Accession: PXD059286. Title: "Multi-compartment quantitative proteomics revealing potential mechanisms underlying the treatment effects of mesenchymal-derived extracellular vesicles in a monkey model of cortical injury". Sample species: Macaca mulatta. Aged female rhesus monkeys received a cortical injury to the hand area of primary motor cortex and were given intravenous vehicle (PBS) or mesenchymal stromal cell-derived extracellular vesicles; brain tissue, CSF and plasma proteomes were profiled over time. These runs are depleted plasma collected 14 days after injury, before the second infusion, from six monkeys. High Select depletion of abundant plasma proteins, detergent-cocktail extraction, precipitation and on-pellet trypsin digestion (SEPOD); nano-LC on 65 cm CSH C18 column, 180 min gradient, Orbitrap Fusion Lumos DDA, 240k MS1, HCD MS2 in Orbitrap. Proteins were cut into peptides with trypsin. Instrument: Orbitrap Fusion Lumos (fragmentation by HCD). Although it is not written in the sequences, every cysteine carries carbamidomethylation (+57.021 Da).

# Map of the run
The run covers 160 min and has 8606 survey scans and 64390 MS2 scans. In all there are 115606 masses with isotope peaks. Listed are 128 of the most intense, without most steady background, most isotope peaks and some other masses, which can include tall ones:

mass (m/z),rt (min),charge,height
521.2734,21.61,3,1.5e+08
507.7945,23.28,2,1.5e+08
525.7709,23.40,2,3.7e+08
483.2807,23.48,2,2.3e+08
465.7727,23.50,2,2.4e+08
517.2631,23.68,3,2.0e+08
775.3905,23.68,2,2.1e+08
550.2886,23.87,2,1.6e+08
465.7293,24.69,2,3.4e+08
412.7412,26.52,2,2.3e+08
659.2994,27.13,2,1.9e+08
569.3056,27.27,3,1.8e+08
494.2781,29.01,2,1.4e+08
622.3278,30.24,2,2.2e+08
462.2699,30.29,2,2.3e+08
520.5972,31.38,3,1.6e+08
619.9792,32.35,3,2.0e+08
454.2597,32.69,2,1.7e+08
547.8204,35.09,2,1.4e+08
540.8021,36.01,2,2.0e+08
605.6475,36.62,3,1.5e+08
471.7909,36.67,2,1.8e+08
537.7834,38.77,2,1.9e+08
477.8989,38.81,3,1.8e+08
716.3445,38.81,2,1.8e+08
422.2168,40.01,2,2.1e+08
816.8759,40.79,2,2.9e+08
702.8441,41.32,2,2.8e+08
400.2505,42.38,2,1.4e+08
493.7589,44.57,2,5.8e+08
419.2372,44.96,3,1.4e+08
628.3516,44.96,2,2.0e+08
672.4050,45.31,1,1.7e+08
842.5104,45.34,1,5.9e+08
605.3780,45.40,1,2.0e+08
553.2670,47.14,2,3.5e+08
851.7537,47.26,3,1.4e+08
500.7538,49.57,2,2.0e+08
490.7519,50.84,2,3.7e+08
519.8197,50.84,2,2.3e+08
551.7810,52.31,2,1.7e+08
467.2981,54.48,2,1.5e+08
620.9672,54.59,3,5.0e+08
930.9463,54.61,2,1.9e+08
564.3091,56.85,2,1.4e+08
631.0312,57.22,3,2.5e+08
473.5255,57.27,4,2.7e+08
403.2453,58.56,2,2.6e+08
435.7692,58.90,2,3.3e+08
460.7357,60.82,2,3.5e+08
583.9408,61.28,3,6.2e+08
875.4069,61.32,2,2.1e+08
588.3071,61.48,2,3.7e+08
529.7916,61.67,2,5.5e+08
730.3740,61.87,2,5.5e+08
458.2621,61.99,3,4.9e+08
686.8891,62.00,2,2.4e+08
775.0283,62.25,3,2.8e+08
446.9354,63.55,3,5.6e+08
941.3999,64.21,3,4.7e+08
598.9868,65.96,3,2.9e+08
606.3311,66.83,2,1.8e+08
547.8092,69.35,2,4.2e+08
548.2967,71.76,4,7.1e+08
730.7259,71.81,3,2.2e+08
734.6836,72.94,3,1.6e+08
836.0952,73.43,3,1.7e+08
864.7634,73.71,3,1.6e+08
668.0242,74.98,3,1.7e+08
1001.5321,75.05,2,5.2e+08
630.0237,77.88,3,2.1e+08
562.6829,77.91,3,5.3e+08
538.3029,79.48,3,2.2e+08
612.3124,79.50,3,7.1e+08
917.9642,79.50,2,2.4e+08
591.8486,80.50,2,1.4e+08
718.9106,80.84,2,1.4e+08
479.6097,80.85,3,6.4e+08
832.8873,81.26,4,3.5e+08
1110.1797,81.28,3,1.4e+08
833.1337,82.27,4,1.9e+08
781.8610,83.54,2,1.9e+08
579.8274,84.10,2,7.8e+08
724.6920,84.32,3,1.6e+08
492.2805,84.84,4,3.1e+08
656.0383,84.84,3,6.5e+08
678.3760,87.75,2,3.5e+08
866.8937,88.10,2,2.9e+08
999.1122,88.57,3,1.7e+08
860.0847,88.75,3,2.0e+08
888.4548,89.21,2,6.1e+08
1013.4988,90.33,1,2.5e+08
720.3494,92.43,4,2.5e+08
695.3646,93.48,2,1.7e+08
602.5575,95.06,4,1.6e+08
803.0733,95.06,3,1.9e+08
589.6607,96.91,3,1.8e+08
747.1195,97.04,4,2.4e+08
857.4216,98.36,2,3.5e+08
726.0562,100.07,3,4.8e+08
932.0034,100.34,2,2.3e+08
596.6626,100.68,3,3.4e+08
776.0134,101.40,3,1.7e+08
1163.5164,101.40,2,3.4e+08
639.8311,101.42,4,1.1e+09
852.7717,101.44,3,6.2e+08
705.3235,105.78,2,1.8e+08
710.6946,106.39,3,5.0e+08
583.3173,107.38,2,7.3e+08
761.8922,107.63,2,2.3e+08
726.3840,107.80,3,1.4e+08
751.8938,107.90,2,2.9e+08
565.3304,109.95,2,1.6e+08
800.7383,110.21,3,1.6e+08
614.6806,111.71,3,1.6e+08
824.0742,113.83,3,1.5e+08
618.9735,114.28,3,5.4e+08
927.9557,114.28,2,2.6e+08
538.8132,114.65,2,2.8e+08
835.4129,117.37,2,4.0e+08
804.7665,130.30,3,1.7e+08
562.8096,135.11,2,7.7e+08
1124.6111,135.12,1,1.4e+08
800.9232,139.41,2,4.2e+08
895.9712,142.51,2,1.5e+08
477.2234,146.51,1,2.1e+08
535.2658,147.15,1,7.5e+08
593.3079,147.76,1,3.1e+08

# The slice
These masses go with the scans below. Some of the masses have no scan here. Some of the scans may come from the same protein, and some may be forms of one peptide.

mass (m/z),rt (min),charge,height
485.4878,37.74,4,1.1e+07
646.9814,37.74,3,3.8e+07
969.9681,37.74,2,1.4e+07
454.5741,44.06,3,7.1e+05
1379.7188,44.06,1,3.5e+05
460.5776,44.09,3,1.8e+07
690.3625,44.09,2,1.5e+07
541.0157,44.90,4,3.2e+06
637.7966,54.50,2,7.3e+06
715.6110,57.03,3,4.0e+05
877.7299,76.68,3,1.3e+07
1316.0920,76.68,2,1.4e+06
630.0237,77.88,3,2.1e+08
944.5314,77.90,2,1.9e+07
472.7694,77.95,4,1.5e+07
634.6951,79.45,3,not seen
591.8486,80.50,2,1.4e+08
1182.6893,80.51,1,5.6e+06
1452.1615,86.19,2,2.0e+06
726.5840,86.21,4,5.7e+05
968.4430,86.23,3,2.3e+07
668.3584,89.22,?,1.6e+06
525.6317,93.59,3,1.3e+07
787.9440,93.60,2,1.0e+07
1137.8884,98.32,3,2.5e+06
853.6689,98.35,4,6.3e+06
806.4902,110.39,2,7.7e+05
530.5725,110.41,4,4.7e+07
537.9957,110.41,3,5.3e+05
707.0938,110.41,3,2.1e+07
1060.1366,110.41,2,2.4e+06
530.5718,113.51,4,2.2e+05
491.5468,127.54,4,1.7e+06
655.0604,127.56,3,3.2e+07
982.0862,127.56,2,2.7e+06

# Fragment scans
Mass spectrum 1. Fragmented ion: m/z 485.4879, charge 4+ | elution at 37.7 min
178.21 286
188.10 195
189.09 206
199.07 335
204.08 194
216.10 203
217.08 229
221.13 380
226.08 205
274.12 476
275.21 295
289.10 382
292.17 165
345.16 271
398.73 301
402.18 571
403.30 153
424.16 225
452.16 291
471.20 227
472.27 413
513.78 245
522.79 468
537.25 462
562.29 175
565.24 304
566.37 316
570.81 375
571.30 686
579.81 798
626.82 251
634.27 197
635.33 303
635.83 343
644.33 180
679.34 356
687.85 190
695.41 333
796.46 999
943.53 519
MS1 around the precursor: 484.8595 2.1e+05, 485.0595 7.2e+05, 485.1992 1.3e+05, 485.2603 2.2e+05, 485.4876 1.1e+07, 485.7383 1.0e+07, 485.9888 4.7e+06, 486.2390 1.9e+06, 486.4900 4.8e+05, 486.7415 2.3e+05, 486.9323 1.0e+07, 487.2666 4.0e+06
Assignment: LCAGYSENTFTEYKKK 99%
Assignments: NT-CO internal at 188.10; SE-CO internal at 189.09; SE-H2O internal at 199.07; NT internal at 216.10; SE internal at 217.08; b_2 at 274.12; y_2 at 275.21; CAG internal at 289.10; YK internal at 292.17; b_3 at 345.16; y_6 2+ at 398.73; b_4 at 402.18; y_3 at 403.30; CAGY internal at 452.16; y_7 2+ at 472.27; y_8-H2O 2+ at 513.78; y_8 2+ at 522.79; a_5 at 537.25; b_5 at 565.24; y_4 at 566.37; y_9-H2O 2+ at 570.81; y_9-NH3 2+ at 571.30; y_9 2+ at 579.81; b_6-H2O at 634.27; y_10-H2O 2+ at 635.33; y_10-NH3 2+ at 635.83; y_10 2+ at 644.33; y_11-NH3 2+ at 679.34; y_11 2+ at 687.85; y_5 at 695.41; y_6 at 796.46; y_7 at 943.53

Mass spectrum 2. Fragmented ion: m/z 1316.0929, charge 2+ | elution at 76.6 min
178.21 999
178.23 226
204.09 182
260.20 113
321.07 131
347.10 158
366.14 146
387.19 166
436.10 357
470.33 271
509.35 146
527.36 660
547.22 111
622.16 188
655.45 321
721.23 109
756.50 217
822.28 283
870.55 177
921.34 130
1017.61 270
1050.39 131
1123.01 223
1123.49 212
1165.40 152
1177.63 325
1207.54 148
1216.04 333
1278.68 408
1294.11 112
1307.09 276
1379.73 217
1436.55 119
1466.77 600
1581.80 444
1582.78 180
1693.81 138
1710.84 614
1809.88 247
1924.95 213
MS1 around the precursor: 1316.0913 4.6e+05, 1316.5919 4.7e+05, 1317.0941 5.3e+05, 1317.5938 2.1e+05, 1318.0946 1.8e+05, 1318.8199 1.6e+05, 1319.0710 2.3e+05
Assignment: SLGECCDVEDSTTCFNTKGPLLK 99%
Assignments: y_2 at 260.20; CC internal at 321.07; GEC internal at 347.10; b_4 at 387.19; CCD internal at 436.10; y_4 at 470.33; y_5 at 527.36; b_5 at 547.22; y_6 at 655.45; y_7 at 756.50; b_7 at 822.28; y_8 at 870.55; b_8 at 921.34; y_9 at 1017.61; b_9 at 1050.39; y_19 2+ at 1123.01; b_10 at 1165.40; y_10 at 1177.63; y_21 2+ at 1216.04; y_11 at 1278.68; precursor-H2O 2+ at 1307.09; y_12 at 1379.73; b_13-H2O at 1436.55; y_13 at 1466.77; y_14 at 1581.80; y_15-NH3 at 1693.81; y_15 at 1710.84; y_16 at 1809.88; y_17 at 1924.95

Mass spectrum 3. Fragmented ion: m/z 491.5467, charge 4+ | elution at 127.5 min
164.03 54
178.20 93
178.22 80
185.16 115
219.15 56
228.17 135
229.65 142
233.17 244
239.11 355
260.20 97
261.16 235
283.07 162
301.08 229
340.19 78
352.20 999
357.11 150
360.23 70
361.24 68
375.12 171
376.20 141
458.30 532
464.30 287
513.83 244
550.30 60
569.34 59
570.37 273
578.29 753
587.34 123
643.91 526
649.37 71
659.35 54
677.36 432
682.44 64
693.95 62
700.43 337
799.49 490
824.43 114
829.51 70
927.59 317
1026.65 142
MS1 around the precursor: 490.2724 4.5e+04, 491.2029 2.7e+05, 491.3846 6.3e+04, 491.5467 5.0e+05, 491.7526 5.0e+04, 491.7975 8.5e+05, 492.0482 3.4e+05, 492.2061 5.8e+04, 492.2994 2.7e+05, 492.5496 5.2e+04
Assignment: THLPEVFLVKVLEPTLK 99%
Assignments: VK internal at 228.17; y_4 2+ at 229.65; FL-CO internal at 233.17; b_2 at 239.11; y_2 at 260.20; FL internal at 261.16; LPE internal at 340.19; b_3 at 352.20; VFL internal at 360.23; y_3 at 361.24; y_4 at 458.30; y_8 2+ at 464.30; y_9 2+ at 513.83; a_5 at 550.30; y_10 2+ at 570.37; b_5 at 578.29; y_5 at 587.34; y_11 2+ at 643.91; a_6 at 649.37; b_6-H2O at 659.35; b_6 at 677.36; y_6 at 700.43; y_7 at 799.49; b_7 at 824.43; y_8 at 927.59; y_9 at 1026.65

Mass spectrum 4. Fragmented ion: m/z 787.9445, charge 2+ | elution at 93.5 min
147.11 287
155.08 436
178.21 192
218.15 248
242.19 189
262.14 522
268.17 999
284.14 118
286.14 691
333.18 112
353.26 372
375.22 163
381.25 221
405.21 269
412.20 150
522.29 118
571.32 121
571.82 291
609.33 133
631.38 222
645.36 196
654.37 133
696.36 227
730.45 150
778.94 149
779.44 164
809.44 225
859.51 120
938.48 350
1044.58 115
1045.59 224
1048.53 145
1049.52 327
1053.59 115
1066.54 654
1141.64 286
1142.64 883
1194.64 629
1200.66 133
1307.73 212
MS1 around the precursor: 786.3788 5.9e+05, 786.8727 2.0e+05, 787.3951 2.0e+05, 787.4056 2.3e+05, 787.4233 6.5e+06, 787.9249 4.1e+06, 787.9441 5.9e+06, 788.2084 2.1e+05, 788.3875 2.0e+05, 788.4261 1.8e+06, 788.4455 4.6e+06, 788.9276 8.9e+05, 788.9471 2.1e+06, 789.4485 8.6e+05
Assignment: GPLLKQELSSFIDK 99%
Assignments: y_1 at 147.11; b_2 at 155.08; LK internal at 242.19; y_2 at 262.14; b_3 at 268.17; a_4 at 353.26; y_3 at 375.22; b_4 at 381.25; y_4 at 522.29; y_5 at 609.33; y_11-H2O 2+ at 645.36; y_11 2+ at 654.37; y_6 at 696.36; precursor-H2O 2+ at 778.94; precursor-NH3 2+ at 779.44; y_7 at 809.44; y_8 at 938.48; y_9-H2O at 1048.53; y_9-NH3 at 1049.52; b_10 at 1053.59; y_9 at 1066.54; y_10 at 1194.64; b_11 at 1200.66; y_11 at 1307.73
Likely interfering peptide: LGDFPWQVGIKDAK (2+), giving y_2 at 218.15; b_3 at 286.14; y_3 at 333.18; y_6 at 631.38; y_7 at 730.45; y_9 at 1044.58; y_10 at 1141.64

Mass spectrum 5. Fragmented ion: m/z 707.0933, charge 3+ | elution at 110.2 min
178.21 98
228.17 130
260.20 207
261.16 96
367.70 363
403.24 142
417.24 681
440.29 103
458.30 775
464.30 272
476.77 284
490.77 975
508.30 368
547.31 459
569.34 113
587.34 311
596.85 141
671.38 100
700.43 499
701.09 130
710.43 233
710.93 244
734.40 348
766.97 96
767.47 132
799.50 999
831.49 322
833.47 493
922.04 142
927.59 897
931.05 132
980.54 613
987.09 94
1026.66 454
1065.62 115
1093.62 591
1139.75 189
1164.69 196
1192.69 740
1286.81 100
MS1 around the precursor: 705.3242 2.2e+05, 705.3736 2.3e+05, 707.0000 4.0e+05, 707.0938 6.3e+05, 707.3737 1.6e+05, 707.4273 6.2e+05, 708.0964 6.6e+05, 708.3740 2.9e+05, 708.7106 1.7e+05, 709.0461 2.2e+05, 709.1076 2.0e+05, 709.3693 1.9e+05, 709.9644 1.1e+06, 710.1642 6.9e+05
Compared with scan 3, the neutral mass is about 156.10 Da heavier. Shared peaks include scan 3's y_2, y_4, y_5, y_6, y_7, y_8, y_8 2+ and y_9. Moved by the same mass: scan 3's b_3 to 508.30 (b_4 here), b_5 to 734.40 (b_6 here), b_6 to 833.47 (b_7 here), b_7 to 980.54 (b_8 here).
Assignment: RTHLPEVFLVKVLEPTLK 99%
Assignments: VK internal at 228.17; y_2 at 260.20; b_6 2+ at 367.70; b_7 2+ at 417.24; y_4-H2O at 440.29; y_4 at 458.30; y_8 2+ at 464.30; b_8 2+ at 490.77; b_4 at 508.30; b_9 2+ at 547.31; y_5-H2O at 569.34; y_5 at 587.34; b_10 2+ at 596.85; y_6 at 700.43; precursor-H2O 3+ at 701.09; b_12 2+ at 710.43; b_12 2+ M+1 at 710.93; b_6 at 734.40; b_13 2+ at 766.97; b_13 2+ M+1 at 767.47; y_7 at 799.50; b_14 2+ at 831.49; b_7 at 833.47; b_16-NH3 2+ at 922.04; y_8 at 927.59; b_8 at 980.54; b_17 2+ at 987.09; y_9 at 1026.66; a_9 at 1065.62; b_9 at 1093.62; y_10 at 1139.75; a_10 at 1164.69; b_10 at 1192.69; y_11 at 1286.81

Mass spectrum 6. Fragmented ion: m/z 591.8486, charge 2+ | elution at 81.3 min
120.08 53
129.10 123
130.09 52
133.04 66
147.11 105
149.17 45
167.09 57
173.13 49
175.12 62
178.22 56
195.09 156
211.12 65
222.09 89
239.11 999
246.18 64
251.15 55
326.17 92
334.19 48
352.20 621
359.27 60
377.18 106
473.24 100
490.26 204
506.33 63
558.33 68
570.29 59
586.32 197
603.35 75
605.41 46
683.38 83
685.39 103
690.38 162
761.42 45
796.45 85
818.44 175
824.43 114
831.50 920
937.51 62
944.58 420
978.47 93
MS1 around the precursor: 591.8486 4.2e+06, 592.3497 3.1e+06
Relative to scan 3, this peptide measures about 780.48 Da lighter. Shared peaks include scan 3's b_2, b_3 and b_7. Moved by the same mass: that scan's y_8 to 147.11 (y_1 here), y_9 to 246.18 (y_2 here).
Assignment: THLPEVFLVK 99%
Assignments: immonium F at 120.08; y_1-H2O at 129.10; y_1-NH3 at 130.09; y_1 at 147.11; a_2 at 211.12; b_2 at 239.11; y_2 at 246.18; HL internal at 251.15; PEV internal at 326.17; b_3-H2O at 334.19; b_3 at 352.20; y_3 at 359.27; PEVF internal at 473.24; y_4 at 506.33; PEVFL internal at 586.32; y_5 at 605.41; PEVFLV internal at 685.39; b_7 at 824.43; y_7 at 831.50; b_8 at 937.51; y_8 at 944.58
Likely interfering peptide: KSPQELLCGASLISDR (3+), giving y_1 at 175.12; y_3 at 377.18; y_4 at 490.26; b_5 at 570.29; y_5 at 603.35; b_6 at 683.38; y_6 at 690.38; y_7 at 761.42; b_7 at 796.45; y_8 at 818.44; y_9 at 978.47

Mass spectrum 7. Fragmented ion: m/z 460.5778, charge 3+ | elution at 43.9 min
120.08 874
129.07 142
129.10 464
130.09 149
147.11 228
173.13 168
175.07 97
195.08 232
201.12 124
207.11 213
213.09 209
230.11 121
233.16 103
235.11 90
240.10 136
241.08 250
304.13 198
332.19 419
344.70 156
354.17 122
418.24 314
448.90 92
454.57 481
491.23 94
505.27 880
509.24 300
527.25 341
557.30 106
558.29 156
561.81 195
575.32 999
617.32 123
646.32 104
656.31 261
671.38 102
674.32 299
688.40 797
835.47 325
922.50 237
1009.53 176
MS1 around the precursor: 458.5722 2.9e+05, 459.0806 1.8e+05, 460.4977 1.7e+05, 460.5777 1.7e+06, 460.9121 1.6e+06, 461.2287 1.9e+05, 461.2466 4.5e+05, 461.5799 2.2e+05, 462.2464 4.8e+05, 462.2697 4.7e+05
Assignment: QELSSFIDKGQK 99%
Assignments: immonium F at 120.08; y_1-H2O at 129.10; y_1-NH3 at 130.09; y_1 at 147.11; LS-CO internal at 173.13; SS internal at 175.07; LS internal at 201.12; SF-CO internal at 207.11; a_2 at 230.11; SF internal at 235.11; b_2-H2O at 240.10; b_2-NH3 at 241.08; y_3 at 332.19; y_6 2+ at 344.70; b_3-NH3 at 354.17; y_7 2+ at 418.24; precursor-H2O 3+ at 454.57; y_9 2+ at 505.27; b_5-H2O at 527.25; y_5-H2O at 557.30; y_5-NH3 at 558.29; y_10 2+ at 561.81; y_5 at 575.32; y_11-H2O 2+ at 617.32; y_6-NH3 at 671.38; b_6-H2O at 674.32; y_6 at 688.40; y_7 at 835.47; y_8 at 922.50; y_9 at 1009.53

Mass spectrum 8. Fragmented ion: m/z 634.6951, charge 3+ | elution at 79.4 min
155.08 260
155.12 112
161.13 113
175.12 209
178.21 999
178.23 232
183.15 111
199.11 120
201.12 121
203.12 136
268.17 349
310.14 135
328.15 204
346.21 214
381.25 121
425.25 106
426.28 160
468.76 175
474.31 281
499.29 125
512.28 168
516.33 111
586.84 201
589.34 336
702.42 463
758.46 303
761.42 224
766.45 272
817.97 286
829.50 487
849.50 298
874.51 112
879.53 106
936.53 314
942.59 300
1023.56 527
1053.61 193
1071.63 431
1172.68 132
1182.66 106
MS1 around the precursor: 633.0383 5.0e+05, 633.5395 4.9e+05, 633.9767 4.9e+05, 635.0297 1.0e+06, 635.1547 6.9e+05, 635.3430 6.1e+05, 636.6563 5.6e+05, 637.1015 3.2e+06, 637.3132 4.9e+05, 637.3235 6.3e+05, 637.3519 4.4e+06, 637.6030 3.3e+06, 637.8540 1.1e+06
Assignment: none found

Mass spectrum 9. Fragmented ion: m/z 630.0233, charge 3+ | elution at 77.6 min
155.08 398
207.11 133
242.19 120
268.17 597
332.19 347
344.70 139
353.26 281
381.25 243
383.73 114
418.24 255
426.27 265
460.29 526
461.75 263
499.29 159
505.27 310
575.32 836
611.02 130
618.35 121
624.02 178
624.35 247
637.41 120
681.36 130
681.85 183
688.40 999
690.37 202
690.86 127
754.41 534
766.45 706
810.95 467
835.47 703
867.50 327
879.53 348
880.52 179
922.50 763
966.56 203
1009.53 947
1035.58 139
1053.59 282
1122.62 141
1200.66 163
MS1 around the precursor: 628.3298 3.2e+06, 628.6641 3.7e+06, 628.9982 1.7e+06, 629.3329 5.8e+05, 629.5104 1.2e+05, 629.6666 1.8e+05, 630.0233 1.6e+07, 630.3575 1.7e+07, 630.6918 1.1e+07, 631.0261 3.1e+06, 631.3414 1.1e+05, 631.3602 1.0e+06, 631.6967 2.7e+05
Relative to scan 4, the neutral mass is about 313.17 Da heavier. The peaks in common include scan 4's b_2, b_3, b_4, b_10 and b_11. Shifted by that mass: scan 4's y_1 to 460.29 (y_4 here), y_2 to 575.32 (y_5 here), y_3 to 688.40 (y_6 here), y_4 to 835.47 (y_7 here), y_5 to 922.50 (y_8 here).
Assignment: GPLLKQELSSFIDKGQK 99%
Assignments: b_2 at 155.08; LK internal at 242.19; b_3 at 268.17; y_3 at 332.19; y_6 2+ at 344.70; a_4 at 353.26; b_4 at 381.25; b_7 2+ at 383.73; y_7 2+ at 418.24; y_4 at 460.29; y_8 2+ at 461.75; LKQE internal at 499.29; y_9 2+ at 505.27; y_5 at 575.32; y_16 3+ at 611.02; precursor-H2O 3+ at 624.02; precursor-NH3 3+ at 624.35; b_6 at 637.41; y_12-H2O 2+ at 681.36; y_12-NH3 2+ at 681.85; y_6 at 688.40; y_13 2+ at 754.41; b_7 at 766.45; y_14 2+ at 810.95; y_7 at 835.47; y_15 2+ at 867.50; b_8 at 879.53; y_8 at 922.50; b_9 at 966.56; y_9 at 1009.53; b_10-H2O at 1035.58; b_10 at 1053.59; y_10 at 1122.62; b_11 at 1200.66

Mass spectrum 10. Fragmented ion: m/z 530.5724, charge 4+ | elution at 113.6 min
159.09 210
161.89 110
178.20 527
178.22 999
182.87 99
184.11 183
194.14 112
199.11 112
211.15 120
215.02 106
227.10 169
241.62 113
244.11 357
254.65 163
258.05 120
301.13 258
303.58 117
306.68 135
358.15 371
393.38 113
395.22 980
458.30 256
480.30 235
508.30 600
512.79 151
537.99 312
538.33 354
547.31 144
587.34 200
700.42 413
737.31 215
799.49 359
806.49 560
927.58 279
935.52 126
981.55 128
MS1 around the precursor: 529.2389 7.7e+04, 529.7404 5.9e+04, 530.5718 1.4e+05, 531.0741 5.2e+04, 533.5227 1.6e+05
The same neutral mass as scan 5, at another charge, but 3 min later. The peaks in common include that scan's b_4, b_9 2+, y_4, y_5, y_6, y_7 and y_8.
Assignment: RTHLPEVFLVKVLEPTLK 90%
Assignments: PT internal at 199.11; PE internal at 227.10; b_4 2+ at 254.65; b_3 at 395.22; y_4 at 458.30; a_4 at 480.30; b_4 at 508.30; y_14 3+ at 537.99; y_14 3+ M+1 at 538.33; b_9 2+ at 547.31; y_5 at 587.34; y_6 at 700.42; y_7 at 799.49; y_14 2+ at 806.49; y_8 at 927.58

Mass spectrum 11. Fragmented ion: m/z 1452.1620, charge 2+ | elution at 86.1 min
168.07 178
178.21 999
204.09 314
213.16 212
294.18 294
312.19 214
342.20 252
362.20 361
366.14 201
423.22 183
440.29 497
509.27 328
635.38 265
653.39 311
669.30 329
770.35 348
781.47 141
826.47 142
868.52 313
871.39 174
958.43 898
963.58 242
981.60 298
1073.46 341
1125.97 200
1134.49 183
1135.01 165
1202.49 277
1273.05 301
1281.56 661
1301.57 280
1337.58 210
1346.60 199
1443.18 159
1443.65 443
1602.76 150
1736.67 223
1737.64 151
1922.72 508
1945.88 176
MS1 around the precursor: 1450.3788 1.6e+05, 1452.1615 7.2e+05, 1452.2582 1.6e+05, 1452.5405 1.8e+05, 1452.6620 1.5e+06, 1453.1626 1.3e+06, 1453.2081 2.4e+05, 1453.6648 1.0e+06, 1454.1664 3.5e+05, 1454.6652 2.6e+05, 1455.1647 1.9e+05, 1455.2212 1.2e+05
Assignment: VLEPTLKSLGECCDVEDSTTCFNTK 99%
Assignments: b_2 at 213.16; PTL-H2O internal at 294.18; PTL internal at 312.19; b_3 at 342.20; y_3 at 362.20; PTLK internal at 440.29; y_4 at 509.27; b_6-H2O at 635.38; b_6 at 653.39; y_5 at 669.30; y_6 at 770.35; b_7 at 781.47; b_8 at 868.52; y_7 at 871.39; y_8 at 958.43; b_9-H2O at 963.58; b_9 at 981.60; y_9 at 1073.46; y_19 2+ at 1125.97; y_10 at 1202.49; y_22-NH3 2+ at 1273.05; y_22 2+ at 1281.56; y_11 at 1301.57; y_23-NH3 2+ at 1337.58; precursor-NH3 2+ at 1443.65; b_14 at 1602.76; y_14 at 1736.67; y_16 at 1922.72; b_17 at 1945.88

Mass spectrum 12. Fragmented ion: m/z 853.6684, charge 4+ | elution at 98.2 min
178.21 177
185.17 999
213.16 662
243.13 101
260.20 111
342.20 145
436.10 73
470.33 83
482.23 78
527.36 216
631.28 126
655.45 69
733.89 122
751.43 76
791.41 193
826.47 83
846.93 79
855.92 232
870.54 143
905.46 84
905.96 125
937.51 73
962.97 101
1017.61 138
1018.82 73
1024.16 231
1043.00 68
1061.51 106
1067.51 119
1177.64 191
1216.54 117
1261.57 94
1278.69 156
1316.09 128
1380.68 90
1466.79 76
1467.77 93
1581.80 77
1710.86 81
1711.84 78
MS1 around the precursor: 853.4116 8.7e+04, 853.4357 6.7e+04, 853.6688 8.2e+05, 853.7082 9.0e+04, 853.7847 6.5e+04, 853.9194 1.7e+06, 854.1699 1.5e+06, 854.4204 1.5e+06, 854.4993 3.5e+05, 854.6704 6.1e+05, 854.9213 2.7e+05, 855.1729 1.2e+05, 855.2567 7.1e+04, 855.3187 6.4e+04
Against scan 11, this peptide measures about 508.34 Da heavier. Shared peaks include scan 11's b_2 and b_3. Shifted by that mass: that scan's y_3 to 870.54 (y_8 here), y_4 to 1017.61 (y_9 here), y_5 to 1177.64 (y_10 here), y_6 to 1278.69 (y_11 here), y_8 to 1466.79 (y_13 here).
Assignment: VLEPTLKSLGECCDVEDSTTCFNTKGPLLK 99%
Assignments: a_2 at 185.17; b_2 at 213.16; LE internal at 243.13; y_2 at 260.20; b_3 at 342.20; CCD internal at 436.10; y_4 at 470.33; y_5 at 527.36; y_6 at 655.45; y_13 2+ at 733.89; y_14 2+ at 791.41; y_15-H2O 2+ at 846.93; y_15 2+ at 855.92; y_8 at 870.54; y_16 2+ at 905.46; y_16 2+ M+1 at 905.96; y_17 2+ at 962.97; y_9 at 1017.61; y_27 3+ at 1024.16; y_18 2+ at 1043.00; y_10 at 1177.64; y_11 at 1278.69; y_23 2+ at 1316.09; y_13 at 1466.79; y_14 at 1581.80; y_15 at 1710.86

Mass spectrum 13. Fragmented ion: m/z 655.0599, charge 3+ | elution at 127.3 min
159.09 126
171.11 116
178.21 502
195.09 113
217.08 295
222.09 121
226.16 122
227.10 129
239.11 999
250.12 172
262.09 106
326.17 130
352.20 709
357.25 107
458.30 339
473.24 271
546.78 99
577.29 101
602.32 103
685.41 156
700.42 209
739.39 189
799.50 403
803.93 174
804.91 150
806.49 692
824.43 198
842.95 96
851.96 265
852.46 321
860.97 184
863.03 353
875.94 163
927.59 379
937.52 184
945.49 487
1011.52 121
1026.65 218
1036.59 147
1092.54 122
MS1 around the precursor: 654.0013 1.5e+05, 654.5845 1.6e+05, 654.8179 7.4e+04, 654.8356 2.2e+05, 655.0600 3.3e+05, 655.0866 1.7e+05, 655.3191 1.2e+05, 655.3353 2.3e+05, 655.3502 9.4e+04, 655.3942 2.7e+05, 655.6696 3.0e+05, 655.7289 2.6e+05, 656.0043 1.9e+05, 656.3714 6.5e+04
The same neutral mass as scan 3, at another charge and at about the same time. The peaks in common include scan 3's b_2, b_3, b_7, y_4, y_6, y_7, y_8 and y_9.
Assignment: THLPEVFLVKVLEPTLK 98%
Assignments: PE internal at 227.10; b_2 at 239.11; PEV internal at 326.17; b_3 at 352.20; y_4 at 458.30; PEVF internal at 473.24; y_6 at 700.42; y_7 at 799.50; y_14 2+ at 806.49; b_7 at 824.43; y_15 2+ at 863.03; y_8 at 927.59; b_8 at 937.52; y_9 at 1026.65; b_9 at 1036.59

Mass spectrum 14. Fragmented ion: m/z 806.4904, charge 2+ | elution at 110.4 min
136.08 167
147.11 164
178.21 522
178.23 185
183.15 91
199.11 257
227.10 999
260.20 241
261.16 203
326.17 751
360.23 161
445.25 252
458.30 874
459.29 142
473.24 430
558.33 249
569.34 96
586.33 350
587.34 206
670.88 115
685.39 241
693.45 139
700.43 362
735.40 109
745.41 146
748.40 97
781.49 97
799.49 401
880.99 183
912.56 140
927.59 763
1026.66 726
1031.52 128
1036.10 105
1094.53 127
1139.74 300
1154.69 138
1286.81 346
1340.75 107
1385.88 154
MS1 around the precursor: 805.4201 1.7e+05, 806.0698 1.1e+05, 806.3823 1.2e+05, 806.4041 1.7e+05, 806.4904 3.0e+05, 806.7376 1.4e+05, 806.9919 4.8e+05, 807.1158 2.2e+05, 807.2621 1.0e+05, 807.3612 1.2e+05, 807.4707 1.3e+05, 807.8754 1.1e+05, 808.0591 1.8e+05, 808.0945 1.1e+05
Relative to scan 3, this peptide measures about 351.19 Da lighter. The peaks in common include scan 3's y_2, y_4, y_5, y_6, y_7, y_8 and y_9. Shifted by that mass: that scan's b_5 to 227.10 (b_2 here), b_6 to 326.17 (b_3 here), b_7 to 473.24 (b_4 here).
Assignment: PEVFLVKVLEPTLK 99%
Assignments: y_1 at 147.11; a_2 at 199.11; b_2 at 227.10; y_2 at 260.20; b_3 at 326.17; VFL internal at 360.23; a_4 at 445.25; y_4 at 458.30; b_4 at 473.24; a_5 at 558.33; y_5-H2O at 569.34; b_5 at 586.33; y_5 at 587.34; b_6 at 685.39; y_6 at 700.43; y_7 at 799.49; b_8 at 912.56; y_8 at 927.59; y_9 at 1026.66; y_10 at 1139.74; b_10 at 1154.69; y_11 at 1286.81; y_12 at 1385.88

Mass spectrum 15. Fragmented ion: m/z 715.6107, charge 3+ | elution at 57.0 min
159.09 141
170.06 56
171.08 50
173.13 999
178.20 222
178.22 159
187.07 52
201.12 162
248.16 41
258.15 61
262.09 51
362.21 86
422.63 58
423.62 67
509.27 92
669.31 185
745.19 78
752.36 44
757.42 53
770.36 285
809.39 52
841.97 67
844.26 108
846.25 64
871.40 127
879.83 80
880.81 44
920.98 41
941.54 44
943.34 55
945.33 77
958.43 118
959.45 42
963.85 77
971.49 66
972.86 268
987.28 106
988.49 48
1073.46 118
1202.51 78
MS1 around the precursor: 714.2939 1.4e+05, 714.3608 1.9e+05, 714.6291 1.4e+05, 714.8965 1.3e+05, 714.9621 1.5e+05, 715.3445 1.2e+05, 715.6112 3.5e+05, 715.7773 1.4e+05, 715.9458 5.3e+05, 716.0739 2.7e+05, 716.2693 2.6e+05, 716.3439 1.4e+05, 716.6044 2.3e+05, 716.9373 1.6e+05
Relative to scan 11, the neutral mass is about 758.50 Da lighter. Recurring here: that scan's y_3, y_4, y_5, y_6, y_7, y_8, y_9 and y_10. Moved by the same mass: that scan's b_14 to 844.26 (b_7 here).
Assignment: SLGECCDVEDSTTCFNTK and a sodium ion in place of a proton (+21.982 Da), position not fixed by the fragments 90%
Assignments: a_2 at 173.13; GE internal at 187.07; b_2 at 201.12; y_2 at 248.16; b_3 at 258.15; TC internal at 262.09; y_3 at 362.21; y_4 at 509.27; y_5 at 669.31; y_6 at 770.36; b_7 at 844.26; y_7 at 871.40; y_14 2+ at 879.83; b_8 at 943.34; y_8 at 958.43; y_16-H2O 2+ at 963.85; y_16 2+ at 972.86; y_9 at 1073.46; y_10 at 1202.51

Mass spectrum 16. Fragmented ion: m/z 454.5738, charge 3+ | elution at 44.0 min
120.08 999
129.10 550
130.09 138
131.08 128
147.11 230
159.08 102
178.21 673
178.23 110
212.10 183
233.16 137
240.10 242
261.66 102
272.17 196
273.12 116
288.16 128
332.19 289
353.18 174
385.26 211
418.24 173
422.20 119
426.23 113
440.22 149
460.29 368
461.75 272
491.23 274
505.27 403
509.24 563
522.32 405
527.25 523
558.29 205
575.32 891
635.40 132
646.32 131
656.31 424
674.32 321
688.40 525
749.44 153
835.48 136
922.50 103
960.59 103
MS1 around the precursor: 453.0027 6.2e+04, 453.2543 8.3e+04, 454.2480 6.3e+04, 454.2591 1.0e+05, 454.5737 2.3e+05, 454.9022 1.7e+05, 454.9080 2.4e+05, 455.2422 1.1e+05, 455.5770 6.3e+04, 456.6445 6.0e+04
Relative to scan 7, the neutral mass is about 18.01 Da lighter. Shared peaks include scan 7's y_1, y_3, y_5, y_6, y_7 2+, y_8 and y_9 2+.
Assignment: QE[-18.0106]LSSFIDKGQK 80% or QELS[-18.0106]SFIDKGQK 10% or another sequence or form 10%
These differ only in where the modification sits.
Assignments for the first candidate: immonium F at 120.08; y_1-H2O at 129.10; y_1-NH3 at 130.09; y_1 at 147.11; a_2 at 212.10; b_2 at 240.10; y_5 2+ at 288.16; y_3 at 332.19; b_3 at 353.18; y_7 2+ at 418.24; b_4-H2O at 422.20; b_4 at 440.22; y_4 at 460.29; y_8 2+ at 461.75; y_9 2+ at 505.27; b_5-H2O at 509.24; b_5 at 527.25; y_5-NH3 at 558.29; y_5 at 575.32; a_6 at 646.32; b_6-H2O at 656.31; b_6 at 674.32; y_6 at 688.40; y_8 at 922.50

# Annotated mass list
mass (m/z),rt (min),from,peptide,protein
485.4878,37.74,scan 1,LCAGYSENTFTEYKKK,Vitamin D-binding protein (G7MT44)
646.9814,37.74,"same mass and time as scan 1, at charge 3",LCAGYSENTFTEYKKK,Vitamin D-binding protein (G7MT44)
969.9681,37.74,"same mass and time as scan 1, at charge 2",LCAGYSENTFTEYKKK,Vitamin D-binding protein (G7MT44)
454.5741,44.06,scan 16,QE[-18.0106]LSSFIDKGQK (site uncertain),Vitamin D-binding protein (G7MT44)
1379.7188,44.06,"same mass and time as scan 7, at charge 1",QELSSFIDKGQK,Vitamin D-binding protein (G7MT44)
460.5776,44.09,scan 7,QELSSFIDKGQK,Vitamin D-binding protein (G7MT44)
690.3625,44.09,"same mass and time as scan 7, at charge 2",QELSSFIDKGQK,Vitamin D-binding protein (G7MT44)
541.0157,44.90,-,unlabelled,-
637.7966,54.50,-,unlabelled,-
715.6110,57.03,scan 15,"SLGECCDVEDSTTCFNTK, carrying a sodium ion in place of a proton (+21.982 Da) at an undetermined site",Vitamin D-binding protein (G7MT44)
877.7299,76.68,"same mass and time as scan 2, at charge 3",SLGECCDVEDSTTCFNTKGPLLK,Vitamin D-binding protein (G7MT44)
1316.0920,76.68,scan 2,SLGECCDVEDSTTCFNTKGPLLK,Vitamin D-binding protein (G7MT44)
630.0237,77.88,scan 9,GPLLKQELSSFIDKGQK,Vitamin D-binding protein (G7MT44)
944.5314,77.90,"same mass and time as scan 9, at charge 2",GPLLKQELSSFIDKGQK,Vitamin D-binding protein (G7MT44)
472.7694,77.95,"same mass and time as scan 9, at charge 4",GPLLKQELSSFIDKGQK,Vitamin D-binding protein (G7MT44)
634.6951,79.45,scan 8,unlabelled,-
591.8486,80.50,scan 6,THLPEVFLVK,Vitamin D-binding protein (G7MT44)
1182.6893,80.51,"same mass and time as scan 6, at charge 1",THLPEVFLVK,Vitamin D-binding protein (G7MT44)
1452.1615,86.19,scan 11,VLEPTLKSLGECCDVEDSTTCFNTK,Vitamin D-binding protein (G7MT44)
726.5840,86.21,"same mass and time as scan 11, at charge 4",VLEPTLKSLGECCDVEDSTTCFNTK,Vitamin D-binding protein (G7MT44)
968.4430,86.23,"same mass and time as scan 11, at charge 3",VLEPTLKSLGECCDVEDSTTCFNTK,Vitamin D-binding protein (G7MT44)
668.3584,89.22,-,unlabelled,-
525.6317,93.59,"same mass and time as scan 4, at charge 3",GPLLKQELSSFIDK,Vitamin D-binding protein (G7MT44)
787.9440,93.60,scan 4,GPLLKQELSSFIDK,Vitamin D-binding protein (G7MT44)
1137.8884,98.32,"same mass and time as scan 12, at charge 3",VLEPTLKSLGECCDVEDSTTCFNTKGPLLK,Vitamin D-binding protein (G7MT44)
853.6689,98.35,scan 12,VLEPTLKSLGECCDVEDSTTCFNTKGPLLK,Vitamin D-binding protein (G7MT44)
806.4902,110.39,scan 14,PEVFLVKVLEPTLK,Vitamin D-binding protein (G7MT44)
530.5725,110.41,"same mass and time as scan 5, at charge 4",RTHLPEVFLVKVLEPTLK,Vitamin D-binding protein (G7MT44)
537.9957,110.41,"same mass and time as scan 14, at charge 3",PEVFLVKVLEPTLK,Vitamin D-binding protein (G7MT44)
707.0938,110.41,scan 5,RTHLPEVFLVKVLEPTLK,Vitamin D-binding protein (G7MT44)
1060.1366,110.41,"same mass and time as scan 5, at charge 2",RTHLPEVFLVKVLEPTLK,Vitamin D-binding protein (G7MT44)
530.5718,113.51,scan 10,RTHLPEVFLVKVLEPTLK,Vitamin D-binding protein (G7MT44)
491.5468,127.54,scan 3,THLPEVFLVKVLEPTLK,Vitamin D-binding protein (G7MT44)
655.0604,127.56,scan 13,THLPEVFLVKVLEPTLK,Vitamin D-binding protein (G7MT44)
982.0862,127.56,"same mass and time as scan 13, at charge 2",THLPEVFLVKVLEPTLK,Vitamin D-binding protein (G7MT44)

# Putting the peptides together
- Scans 1, 2, 3, 4, 5, 6, 7, 9, 10, 11, 12, 13, 14, 15 and 16: 12 peptides of Vitamin D-binding protein (GC, G7MT44). These scans cover residues 369-437 of its 490 residues.